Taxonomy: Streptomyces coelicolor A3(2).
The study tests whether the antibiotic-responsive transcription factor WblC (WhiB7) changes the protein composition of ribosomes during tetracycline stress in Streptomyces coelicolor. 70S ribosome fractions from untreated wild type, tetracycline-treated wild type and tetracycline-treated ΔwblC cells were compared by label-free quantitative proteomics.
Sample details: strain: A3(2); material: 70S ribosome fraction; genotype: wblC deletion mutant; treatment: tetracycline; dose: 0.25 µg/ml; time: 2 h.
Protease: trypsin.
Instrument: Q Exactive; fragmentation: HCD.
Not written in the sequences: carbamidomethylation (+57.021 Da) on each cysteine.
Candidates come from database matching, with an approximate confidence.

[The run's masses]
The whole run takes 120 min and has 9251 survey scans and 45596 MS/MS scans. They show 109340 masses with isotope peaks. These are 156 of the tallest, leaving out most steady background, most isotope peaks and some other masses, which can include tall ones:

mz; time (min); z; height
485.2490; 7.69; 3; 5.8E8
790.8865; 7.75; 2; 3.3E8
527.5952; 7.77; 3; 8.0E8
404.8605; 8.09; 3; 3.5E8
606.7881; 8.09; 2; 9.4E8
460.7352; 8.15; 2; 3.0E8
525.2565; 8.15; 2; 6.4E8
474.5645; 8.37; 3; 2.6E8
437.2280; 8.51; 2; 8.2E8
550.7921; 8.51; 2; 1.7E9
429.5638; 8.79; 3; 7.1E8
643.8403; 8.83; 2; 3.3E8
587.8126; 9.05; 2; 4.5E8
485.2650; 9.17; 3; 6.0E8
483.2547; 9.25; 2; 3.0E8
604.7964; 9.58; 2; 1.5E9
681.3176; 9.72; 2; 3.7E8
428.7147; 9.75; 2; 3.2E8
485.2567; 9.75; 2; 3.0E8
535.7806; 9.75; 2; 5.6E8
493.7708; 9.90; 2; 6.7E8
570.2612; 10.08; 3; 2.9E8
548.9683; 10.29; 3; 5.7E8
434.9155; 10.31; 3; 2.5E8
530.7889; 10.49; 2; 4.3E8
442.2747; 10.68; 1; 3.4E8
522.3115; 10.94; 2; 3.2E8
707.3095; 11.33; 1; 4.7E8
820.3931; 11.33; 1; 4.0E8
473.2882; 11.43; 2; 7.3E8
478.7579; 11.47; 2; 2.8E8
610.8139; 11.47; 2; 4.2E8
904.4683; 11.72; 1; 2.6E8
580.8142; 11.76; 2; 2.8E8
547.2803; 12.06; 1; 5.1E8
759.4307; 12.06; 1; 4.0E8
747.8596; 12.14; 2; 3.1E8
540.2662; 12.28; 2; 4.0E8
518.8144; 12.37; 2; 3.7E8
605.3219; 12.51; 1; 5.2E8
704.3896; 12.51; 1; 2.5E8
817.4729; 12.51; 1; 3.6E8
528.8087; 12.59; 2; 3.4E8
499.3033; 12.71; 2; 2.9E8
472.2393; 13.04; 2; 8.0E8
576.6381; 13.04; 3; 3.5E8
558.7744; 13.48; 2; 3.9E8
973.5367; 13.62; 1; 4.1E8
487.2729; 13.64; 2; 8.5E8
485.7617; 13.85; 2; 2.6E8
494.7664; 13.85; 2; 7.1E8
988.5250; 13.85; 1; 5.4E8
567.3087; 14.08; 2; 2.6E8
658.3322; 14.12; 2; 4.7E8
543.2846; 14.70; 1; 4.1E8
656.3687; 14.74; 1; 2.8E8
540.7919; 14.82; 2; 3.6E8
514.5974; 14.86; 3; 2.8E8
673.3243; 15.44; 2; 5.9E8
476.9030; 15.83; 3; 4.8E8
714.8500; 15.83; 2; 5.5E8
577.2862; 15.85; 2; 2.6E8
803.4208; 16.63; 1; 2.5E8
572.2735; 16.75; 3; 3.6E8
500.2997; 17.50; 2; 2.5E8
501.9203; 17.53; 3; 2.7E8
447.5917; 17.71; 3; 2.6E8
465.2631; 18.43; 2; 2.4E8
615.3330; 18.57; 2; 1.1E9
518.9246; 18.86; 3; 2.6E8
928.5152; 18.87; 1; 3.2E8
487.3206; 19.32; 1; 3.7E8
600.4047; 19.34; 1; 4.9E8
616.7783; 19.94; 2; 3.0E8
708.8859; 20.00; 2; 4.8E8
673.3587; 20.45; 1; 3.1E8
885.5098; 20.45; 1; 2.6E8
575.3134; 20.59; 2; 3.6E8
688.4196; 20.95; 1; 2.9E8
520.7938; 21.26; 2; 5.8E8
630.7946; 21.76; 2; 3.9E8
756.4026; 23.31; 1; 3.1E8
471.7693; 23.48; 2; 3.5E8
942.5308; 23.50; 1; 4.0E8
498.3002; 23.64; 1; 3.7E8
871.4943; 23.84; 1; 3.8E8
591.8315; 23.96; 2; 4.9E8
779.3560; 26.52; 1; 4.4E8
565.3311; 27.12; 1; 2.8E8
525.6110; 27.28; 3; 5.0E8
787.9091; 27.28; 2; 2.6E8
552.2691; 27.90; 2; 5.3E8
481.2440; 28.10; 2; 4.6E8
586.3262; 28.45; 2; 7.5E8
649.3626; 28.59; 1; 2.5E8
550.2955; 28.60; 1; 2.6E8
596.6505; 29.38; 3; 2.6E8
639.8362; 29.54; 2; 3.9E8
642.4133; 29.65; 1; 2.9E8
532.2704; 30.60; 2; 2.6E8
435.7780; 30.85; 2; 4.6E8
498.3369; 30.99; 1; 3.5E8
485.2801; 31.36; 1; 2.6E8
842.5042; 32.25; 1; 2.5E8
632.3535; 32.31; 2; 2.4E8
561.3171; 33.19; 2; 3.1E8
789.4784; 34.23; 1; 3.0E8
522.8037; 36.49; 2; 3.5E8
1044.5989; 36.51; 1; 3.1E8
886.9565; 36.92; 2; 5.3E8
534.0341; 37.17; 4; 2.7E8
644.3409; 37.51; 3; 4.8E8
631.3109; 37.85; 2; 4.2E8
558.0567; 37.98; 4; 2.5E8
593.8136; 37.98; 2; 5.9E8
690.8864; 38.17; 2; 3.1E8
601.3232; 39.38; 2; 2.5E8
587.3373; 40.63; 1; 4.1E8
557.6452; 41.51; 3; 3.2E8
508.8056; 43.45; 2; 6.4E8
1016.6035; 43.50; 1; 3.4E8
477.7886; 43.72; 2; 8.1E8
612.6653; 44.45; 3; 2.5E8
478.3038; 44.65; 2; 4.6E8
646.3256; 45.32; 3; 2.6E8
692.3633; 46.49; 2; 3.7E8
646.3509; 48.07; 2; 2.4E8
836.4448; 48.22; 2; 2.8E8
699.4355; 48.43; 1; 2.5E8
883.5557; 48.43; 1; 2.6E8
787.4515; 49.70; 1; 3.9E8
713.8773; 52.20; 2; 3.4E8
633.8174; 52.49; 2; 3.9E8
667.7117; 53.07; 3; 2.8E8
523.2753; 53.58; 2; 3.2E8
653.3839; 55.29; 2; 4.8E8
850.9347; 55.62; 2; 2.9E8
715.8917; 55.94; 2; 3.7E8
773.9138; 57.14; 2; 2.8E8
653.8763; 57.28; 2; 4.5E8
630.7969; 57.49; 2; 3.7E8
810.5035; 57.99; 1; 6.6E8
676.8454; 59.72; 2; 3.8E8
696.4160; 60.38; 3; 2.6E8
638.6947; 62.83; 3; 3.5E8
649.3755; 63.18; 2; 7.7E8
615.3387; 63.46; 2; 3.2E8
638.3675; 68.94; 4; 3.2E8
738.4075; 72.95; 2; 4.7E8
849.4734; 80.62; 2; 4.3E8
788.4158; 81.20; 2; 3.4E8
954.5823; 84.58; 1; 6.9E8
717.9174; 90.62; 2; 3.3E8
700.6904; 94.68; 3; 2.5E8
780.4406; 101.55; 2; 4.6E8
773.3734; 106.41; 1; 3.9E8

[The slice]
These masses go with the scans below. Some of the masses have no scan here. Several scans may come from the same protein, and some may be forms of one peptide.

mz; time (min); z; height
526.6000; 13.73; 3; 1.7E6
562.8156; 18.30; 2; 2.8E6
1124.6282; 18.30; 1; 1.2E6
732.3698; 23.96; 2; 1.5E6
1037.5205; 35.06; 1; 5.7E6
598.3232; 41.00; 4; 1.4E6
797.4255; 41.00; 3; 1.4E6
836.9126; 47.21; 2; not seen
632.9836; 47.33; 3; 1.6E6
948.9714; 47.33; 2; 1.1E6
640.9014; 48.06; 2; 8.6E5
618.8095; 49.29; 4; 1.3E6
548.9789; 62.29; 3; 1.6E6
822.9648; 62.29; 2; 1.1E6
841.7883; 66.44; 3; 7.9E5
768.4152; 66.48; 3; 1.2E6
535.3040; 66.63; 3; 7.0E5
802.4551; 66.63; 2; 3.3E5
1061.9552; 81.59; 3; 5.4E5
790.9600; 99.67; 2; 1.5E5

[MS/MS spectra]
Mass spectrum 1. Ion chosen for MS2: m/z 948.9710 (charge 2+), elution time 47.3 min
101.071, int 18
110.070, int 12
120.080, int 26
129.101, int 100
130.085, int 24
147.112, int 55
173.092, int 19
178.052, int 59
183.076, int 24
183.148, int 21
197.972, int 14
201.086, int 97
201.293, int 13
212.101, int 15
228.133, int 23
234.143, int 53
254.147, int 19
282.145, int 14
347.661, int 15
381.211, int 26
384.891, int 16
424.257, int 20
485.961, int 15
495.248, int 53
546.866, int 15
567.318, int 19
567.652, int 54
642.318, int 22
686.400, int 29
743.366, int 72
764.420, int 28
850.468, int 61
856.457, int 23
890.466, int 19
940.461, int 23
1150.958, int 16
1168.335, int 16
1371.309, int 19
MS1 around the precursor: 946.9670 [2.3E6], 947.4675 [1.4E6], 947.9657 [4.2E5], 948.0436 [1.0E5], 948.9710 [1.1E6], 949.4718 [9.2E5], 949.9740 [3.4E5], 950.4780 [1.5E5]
Peak labels: Imm-Q at 101.071, Imm-F at 120.080, y1-H2O at 129.101, y1-NH3 at 130.085, y1 at 147.112, a2 at 173.092, b2-H2O at 183.076, b2 at 201.086, int. VQ at 228.133, y2 at 234.143, b3-H2O at 282.145, y3 at 381.211, y4 at 495.248, y5 at 642.318, y6 at 743.366, y7 at 856.457, precursor-NH3^2 at 940.461
Best candidate: EAVQDGNAQKITFNFSK
Confidence: 99%
Lower-ranked matches: none close

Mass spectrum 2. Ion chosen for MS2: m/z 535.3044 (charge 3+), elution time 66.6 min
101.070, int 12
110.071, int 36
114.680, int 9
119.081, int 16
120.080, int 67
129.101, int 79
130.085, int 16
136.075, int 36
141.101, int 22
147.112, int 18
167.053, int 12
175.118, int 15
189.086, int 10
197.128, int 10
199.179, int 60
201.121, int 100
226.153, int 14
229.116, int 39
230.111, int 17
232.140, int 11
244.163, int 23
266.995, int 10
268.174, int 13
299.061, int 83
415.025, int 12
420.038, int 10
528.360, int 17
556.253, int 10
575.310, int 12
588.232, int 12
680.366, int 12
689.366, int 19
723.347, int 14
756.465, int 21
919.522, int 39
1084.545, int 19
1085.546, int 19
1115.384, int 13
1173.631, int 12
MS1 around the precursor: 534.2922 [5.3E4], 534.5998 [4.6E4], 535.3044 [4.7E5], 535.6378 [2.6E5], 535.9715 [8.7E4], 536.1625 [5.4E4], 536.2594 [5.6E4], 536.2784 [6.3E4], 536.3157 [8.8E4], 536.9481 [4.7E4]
Peak labels: y1-H2O at 129.101, y1-NH3 at 130.085, Imm-Y at 136.075, y1 at 147.112, a2 at 199.179, y2-H2O at 226.153, y2 at 244.163, y4 at 528.360, y9^2 at 575.310, y11-H2O^2 at 680.366, y11^2 at 689.366, y6 at 756.465, y7 at 919.522
Best candidate: ILDLTEYLDRKPK
Confidence: 99%
Lower-ranked matches: none close

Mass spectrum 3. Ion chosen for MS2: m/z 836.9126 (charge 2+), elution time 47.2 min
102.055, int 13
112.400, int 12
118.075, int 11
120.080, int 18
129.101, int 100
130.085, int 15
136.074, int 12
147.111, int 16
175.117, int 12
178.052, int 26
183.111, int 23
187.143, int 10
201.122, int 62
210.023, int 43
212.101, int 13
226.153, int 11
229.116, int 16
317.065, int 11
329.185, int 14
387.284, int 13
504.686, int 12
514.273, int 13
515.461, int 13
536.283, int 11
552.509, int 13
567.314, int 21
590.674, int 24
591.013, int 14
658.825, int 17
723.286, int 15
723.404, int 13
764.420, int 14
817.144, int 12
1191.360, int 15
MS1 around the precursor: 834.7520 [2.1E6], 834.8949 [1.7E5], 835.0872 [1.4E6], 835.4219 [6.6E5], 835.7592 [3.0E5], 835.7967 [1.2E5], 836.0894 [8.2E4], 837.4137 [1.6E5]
Peak labels: nothing assigned
Best candidate: no peptide assigned

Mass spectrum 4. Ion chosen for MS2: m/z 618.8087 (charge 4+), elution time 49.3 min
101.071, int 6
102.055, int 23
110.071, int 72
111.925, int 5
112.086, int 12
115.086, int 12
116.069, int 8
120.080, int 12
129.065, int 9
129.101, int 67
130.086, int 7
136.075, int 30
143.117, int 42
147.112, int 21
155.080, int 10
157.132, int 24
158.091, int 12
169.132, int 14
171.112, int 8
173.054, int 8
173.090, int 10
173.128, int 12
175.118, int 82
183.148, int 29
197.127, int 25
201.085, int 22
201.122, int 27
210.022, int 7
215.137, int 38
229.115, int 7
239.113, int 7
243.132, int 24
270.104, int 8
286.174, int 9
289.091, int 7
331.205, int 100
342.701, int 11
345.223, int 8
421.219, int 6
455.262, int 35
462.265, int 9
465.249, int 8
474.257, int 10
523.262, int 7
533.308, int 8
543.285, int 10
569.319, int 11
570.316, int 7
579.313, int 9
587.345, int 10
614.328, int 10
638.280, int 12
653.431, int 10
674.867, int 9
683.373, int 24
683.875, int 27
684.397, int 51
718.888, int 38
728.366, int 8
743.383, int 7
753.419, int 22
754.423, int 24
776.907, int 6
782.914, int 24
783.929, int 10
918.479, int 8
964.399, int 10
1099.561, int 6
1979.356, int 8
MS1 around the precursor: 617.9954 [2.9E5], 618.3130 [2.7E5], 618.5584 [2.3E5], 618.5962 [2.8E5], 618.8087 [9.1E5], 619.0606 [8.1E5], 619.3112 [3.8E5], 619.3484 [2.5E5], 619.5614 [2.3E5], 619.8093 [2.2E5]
Peak labels: int. GA-CO at 101.071, Imm-E at 102.055, Imm-H at 110.071, Imm-R-NH3 at 112.086, int. GA at 129.065, int. GP at 155.080, y1-NH3 at 158.091, int. GD at 173.054, int. AE-CO at 173.090, y1 at 175.118, int. AE at 201.085, a2 at 201.122, b2 at 229.115, int. TH at 239.113, int. PGD at 270.104, y3 at 331.205, y8^2 at 455.262, y5 at 543.285, y10^2 at 569.319, b7 at 638.280, y12-NH3^2 at 674.867, y12^2 at 683.373, y12^2 13C at 683.875, y13^2 at 718.888, y7 at 753.419, y7 13C at 754.423, y15^2 at 782.914, b11 at 964.399
Best candidate: VETHGGGPGDGAAEVLDRPLPDGVR isolated at M+1
Confidence: 99%
Lower-ranked matches: none close

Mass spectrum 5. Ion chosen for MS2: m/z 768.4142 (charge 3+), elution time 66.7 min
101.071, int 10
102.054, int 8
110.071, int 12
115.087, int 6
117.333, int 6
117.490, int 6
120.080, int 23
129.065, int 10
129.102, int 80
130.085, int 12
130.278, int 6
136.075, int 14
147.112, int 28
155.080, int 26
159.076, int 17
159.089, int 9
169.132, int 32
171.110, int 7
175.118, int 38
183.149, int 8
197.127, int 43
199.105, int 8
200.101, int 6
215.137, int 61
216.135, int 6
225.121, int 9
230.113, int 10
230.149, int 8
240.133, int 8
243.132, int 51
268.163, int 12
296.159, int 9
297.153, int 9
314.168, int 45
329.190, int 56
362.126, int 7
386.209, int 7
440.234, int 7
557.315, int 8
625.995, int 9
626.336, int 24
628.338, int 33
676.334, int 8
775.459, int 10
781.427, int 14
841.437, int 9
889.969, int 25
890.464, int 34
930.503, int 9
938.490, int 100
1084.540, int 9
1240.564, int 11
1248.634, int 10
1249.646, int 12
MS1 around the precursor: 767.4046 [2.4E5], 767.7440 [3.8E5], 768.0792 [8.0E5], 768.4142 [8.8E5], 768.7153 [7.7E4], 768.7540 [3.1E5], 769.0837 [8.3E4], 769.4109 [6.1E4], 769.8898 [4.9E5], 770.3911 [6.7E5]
Peak labels: a1 at 102.054, int. PG at 155.080, int. PV-CO at 169.132, int. AV at 171.110, y1 at 175.118, int. PV at 197.127, a2 at 215.137, b2-H2O at 225.121, b2 at 243.132, b3-H2O at 296.159, b3 at 314.168, y3 at 329.190, y6 at 628.338, y16^2 at 841.437, y17^2 at 889.969, y17^2 13C at 890.464, y18^2 at 938.490
Best candidate: ELALPPVSVRPAETVDAVEPGR isolated at M+1
Confidence: 90%
Lower-ranked matches: none close

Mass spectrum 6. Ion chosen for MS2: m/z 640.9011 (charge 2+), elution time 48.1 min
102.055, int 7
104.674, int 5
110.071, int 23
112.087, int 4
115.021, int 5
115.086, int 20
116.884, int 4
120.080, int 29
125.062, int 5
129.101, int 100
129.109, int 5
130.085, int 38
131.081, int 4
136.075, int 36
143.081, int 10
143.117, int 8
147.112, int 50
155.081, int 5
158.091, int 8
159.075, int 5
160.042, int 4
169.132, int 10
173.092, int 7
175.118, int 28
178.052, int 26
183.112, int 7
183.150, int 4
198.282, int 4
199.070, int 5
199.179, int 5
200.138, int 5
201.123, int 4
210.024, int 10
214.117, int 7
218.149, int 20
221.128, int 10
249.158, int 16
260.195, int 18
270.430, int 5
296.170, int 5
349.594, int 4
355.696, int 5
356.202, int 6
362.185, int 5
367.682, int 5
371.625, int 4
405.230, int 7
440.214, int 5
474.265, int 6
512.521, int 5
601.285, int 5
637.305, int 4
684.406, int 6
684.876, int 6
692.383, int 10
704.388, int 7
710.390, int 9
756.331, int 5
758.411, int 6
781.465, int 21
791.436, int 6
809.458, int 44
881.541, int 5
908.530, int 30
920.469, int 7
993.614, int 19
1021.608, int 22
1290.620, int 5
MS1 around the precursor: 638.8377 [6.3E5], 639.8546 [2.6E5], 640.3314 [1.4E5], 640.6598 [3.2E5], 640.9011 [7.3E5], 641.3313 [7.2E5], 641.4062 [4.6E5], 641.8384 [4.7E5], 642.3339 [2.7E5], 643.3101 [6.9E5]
Peak labels: Imm-R-NH3 at 112.087, y1-H2O at 129.101, y1-NH3 at 130.085, y1 at 147.112, y2 at 260.195, b8^2 at 355.696, b4 at 356.202, b9^2 at 405.230, b8-H2O at 692.383, b8 at 710.390, a9 at 781.465, b9 at 809.458, b10 at 908.530, a11 at 993.614, b11 at 1021.608
Best candidate: AGARPVASVVLLK
Confidence: 99%
Lower-ranked matches: none close

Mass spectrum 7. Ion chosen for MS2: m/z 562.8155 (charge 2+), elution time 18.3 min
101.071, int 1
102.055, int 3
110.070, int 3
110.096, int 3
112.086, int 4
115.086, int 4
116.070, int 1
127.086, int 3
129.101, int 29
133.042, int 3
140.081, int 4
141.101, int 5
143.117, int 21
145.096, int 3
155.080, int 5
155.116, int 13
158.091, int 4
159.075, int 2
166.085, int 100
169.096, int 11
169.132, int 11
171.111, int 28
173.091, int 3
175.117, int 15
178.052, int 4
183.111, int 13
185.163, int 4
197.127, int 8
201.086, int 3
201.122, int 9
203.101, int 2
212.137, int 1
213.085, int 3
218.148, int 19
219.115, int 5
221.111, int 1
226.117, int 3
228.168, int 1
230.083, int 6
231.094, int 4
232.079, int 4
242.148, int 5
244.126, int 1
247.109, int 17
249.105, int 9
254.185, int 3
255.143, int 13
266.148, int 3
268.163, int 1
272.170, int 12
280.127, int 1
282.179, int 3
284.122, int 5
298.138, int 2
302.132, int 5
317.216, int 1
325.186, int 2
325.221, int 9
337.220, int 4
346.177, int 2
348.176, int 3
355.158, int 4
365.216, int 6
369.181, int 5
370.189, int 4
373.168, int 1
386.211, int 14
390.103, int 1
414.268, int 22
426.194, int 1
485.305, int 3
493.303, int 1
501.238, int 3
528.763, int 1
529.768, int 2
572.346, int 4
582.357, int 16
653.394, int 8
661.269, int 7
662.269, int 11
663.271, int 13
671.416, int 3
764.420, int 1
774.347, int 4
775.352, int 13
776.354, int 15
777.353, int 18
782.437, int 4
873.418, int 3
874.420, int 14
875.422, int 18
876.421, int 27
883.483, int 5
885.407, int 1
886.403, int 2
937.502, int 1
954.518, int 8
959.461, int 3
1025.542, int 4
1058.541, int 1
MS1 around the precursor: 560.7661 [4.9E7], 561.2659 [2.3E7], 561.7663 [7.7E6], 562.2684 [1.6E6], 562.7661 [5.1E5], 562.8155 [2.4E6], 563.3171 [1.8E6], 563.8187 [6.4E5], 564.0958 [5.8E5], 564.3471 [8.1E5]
Peak labels: Imm-E at 102.055, a2 at 143.117, b2 at 171.111, y2-NH3 at 201.122, y2 at 218.148, int. AAT-H2O at 226.117, b3 at 242.148, int. AAT at 244.126, int. PAP at 266.148, int. APV at 268.163, int. EAP-H2O at 280.127, int. ATE-H2O at 284.122, int. EAP at 298.138, int. ATE at 302.132, y3 at 317.216, b4-H2O at 325.186, int. PVK at 325.221, int. PAPV at 365.216, int. AATE at 373.168, y4 at 414.268, y5 at 485.305, y6 at 582.357, y7 at 653.394, y8-H2O at 764.420, y8 at 782.437, y9 at 883.483, y10 at 954.518
Best candidate: VAATEAPAPVKA
Confidence: 99%
Lower-ranked matches: none close

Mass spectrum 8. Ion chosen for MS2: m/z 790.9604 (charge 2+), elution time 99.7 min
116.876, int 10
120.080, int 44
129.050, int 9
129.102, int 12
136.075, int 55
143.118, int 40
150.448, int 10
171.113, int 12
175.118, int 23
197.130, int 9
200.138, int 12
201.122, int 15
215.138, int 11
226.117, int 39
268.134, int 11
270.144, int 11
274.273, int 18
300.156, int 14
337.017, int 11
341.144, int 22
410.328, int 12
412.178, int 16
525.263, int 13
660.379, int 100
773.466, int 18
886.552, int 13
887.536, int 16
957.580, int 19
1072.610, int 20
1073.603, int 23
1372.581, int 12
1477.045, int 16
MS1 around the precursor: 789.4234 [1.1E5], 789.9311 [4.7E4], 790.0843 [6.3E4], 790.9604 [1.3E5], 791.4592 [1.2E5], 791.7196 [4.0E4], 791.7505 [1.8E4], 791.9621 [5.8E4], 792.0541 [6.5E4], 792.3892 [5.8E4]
Peak labels: Imm-F at 120.080, a2 at 143.118, b2 at 171.113, y1 at 175.118, int. PQ at 226.117, int. DAL at 300.156, int. PQD at 341.144, int. PQDA at 412.178, int. PQDAL at 525.263, y6 at 660.379, y7 at 773.466, y8 at 886.552, y9 at 957.580, y10 at 1072.610
Best candidate: LGLPQDALIPLFAGR
Confidence: 99%
Lower-ranked matches: none close

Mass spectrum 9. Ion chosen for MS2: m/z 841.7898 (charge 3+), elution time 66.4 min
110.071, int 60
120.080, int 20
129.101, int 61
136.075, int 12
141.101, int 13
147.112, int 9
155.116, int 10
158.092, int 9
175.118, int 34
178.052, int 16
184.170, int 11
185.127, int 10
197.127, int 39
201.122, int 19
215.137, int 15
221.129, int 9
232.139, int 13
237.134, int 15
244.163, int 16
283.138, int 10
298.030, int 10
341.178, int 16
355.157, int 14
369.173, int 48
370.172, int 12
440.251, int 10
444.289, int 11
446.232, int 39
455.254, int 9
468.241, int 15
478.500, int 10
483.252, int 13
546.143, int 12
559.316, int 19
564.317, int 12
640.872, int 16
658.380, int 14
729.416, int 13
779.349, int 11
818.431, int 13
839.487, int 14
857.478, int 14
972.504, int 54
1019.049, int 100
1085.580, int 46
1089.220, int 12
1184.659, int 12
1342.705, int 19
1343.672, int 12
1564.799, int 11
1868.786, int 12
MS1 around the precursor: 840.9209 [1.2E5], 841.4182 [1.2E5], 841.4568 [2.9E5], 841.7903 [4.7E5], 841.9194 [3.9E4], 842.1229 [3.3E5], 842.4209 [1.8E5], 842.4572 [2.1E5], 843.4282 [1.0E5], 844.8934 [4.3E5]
Peak labels: y1-NH3 at 158.092, y1 at 175.118, int. PAGG at 283.138, b4-H2O at 369.173, int. PAGGS at 370.172, y4 at 446.232, b5-H2O at 468.241, int. PAGGSL at 483.252, y5 at 559.316, y6 at 658.380, y7 at 729.416, y22^2 at 1019.049, y14 at 1342.705
Best candidate: GDLTVPAGGSLVLGGKDNAAAVLPSSR isolated at M+1
Confidence: 90%
Lower-ranked matches: none close

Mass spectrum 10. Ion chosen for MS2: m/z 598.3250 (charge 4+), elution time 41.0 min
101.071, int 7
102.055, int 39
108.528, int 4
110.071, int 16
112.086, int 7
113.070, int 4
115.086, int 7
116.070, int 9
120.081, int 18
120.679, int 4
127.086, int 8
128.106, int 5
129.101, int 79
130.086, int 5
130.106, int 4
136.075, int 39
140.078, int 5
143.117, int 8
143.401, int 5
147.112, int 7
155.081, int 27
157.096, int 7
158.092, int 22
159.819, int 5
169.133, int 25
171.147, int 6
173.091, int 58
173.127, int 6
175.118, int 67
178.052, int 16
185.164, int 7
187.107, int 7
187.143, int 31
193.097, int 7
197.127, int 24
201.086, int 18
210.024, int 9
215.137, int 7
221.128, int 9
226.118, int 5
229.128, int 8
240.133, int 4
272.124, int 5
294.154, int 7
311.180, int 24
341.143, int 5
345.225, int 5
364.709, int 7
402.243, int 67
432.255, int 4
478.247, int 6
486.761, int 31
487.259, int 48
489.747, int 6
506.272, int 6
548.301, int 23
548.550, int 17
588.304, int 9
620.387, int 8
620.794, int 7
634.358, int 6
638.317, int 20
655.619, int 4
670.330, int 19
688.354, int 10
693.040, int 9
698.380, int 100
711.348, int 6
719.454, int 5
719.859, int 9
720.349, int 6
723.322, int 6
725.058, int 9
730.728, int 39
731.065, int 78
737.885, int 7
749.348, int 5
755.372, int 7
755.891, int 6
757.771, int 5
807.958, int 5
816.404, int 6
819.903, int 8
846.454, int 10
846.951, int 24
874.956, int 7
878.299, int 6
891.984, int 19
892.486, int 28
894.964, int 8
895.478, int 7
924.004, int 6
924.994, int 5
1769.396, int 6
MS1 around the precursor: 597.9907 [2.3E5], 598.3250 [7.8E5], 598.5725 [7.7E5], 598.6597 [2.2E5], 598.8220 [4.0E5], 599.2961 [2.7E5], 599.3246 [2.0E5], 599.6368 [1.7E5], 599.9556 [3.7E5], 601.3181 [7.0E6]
Peak labels: Imm-E at 102.055, Imm-R-NH3 at 112.086, y1-NH3 at 158.092, a2 at 173.091, y1 at 175.118, b2 at 201.086, y2-NH3 at 229.128, int. DGV at 272.124, int. PGR at 311.180, y3 at 345.225, y4 at 402.243, y9-NH3^2 at 478.247, y9^2 at 486.761, y21^4 at 548.301, y21^4 13C at 548.550, y6 at 588.304, int. PGRPVI at 620.387, y12^2 at 638.317, y20^3 at 698.380, y21^3 at 730.728, y21^3 13C at 731.065, y8 at 816.404, y17^2 at 891.984, y17^2 13C at 892.486
Best candidate: AEPPGRPVIVVSTDREVADGVAR
Confidence: 90%
Lower-ranked matches: none close

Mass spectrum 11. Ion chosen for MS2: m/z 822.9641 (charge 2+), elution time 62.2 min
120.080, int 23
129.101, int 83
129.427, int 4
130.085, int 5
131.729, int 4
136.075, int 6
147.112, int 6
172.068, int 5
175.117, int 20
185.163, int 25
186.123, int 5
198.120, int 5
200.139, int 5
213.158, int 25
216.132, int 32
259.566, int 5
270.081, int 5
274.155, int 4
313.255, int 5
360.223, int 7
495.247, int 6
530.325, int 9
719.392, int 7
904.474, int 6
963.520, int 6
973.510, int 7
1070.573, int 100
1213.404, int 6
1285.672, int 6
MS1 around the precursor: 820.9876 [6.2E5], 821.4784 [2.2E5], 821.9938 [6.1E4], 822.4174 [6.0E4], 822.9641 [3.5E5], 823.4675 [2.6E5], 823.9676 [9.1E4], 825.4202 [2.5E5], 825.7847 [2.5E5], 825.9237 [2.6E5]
Peak labels: Imm-F at 120.080, y1 at 175.117, a2 at 185.163, int. SK-H2O at 198.120, b2 at 213.158, int. SK at 216.132, b3 at 360.223, y4 at 530.325, y10 at 1070.573
Best candidate: VLFSKPGVTADELIR
Confidence: 90%
Lower-ranked matches: none close

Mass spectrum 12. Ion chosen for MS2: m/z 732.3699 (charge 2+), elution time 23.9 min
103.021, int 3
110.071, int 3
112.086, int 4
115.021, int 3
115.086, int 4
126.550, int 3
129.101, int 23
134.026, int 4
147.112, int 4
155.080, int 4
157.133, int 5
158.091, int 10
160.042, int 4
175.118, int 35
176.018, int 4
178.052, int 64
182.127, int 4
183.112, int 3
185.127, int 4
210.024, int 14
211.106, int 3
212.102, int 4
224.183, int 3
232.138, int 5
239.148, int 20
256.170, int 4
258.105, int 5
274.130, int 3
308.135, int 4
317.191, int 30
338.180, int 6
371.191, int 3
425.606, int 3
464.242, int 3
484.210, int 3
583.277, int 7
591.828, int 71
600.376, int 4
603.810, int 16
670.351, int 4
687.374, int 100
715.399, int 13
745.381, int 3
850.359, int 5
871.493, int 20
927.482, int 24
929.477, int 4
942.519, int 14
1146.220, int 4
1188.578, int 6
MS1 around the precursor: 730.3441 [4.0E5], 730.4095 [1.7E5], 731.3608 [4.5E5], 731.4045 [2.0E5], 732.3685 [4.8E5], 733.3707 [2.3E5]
Peak labels: nothing assigned
Best candidate: no confident match

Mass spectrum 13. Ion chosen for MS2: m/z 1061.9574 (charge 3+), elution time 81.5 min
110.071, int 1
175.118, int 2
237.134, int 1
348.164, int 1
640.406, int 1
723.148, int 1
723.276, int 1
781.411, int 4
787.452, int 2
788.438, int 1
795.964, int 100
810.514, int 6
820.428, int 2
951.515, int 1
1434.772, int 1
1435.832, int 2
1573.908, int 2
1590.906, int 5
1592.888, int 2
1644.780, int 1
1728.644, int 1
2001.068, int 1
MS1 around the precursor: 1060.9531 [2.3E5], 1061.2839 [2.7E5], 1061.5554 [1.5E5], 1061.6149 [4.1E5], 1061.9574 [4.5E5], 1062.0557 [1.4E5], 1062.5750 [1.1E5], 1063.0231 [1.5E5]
Peak labels: nothing assigned
Best candidate: no confident match

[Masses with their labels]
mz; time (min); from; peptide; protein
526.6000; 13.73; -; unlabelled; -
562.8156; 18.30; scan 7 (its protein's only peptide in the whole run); VAATEAPAPVKA; Membrane protein (Q7AKG6) (rests on one peptide)
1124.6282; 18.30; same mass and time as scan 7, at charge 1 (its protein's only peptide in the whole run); VAATEAPAPVKA; Membrane protein (Q7AKG6) (rests on one peptide)
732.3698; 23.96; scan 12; unlabelled; -
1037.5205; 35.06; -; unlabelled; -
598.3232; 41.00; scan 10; AEPPGRPVIVVSTDREVADGVAR; RNA-binding protein (Q9X7Z6)
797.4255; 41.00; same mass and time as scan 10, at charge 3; AEPPGRPVIVVSTDREVADGVAR; RNA-binding protein (Q9X7Z6)
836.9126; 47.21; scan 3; unlabelled; -
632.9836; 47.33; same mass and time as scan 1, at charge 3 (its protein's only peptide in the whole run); EAVQDGNAQKITFNFSK; Lipoprotein (Q9L0R0) (rests on one peptide)
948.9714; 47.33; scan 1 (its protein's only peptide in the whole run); EAVQDGNAQKITFNFSK; Lipoprotein (Q9L0R0) (rests on one peptide)
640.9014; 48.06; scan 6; AGARPVASVVLLK; RNA-binding protein (Q9X7Z6)
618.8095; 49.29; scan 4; VETHGGGPGDGAAEVLDRPLPDGVR isolated at M+1; RNA-binding protein (Q9X7Z6)
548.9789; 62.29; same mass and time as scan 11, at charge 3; VLFSKPGVTADELIR; RNA-binding protein (Q9X7Z6)
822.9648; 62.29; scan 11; VLFSKPGVTADELIR; RNA-binding protein (Q9X7Z6)
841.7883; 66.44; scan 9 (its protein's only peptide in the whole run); GDLTVPAGGSLVLGGKDNAAAVLPSSR isolated at M+1; Lipoprotein (Q9L0R0) (rests on one peptide)
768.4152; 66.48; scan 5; ELALPPVSVRPAETVDAVEPGR isolated at M+1; RNA-binding protein (Q9X7Z6)
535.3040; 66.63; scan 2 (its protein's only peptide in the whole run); ILDLTEYLDRKPK; msiK (rests on one peptide)
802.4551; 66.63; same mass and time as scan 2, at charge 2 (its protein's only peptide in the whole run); ILDLTEYLDRKPK; msiK (rests on one peptide)
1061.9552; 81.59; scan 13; unlabelled; -
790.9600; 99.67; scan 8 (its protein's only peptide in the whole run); LGLPQDALIPLFAGR; mshA (rests on one peptide)

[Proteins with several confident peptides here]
- Scans 1 and 9: 2 peptides of Lipoprotein (SCO4231, Q9L0R0). These scans cover residues 105-148 of its 241 residues.
- Scans 4, 5, 6, 10 and 11: 5 peptides of RNA-binding protein (SCO2137, Q9X7Z6). These scans cover residues 2-26, 277-298, 390-404 and 409-444 of its 447 residues.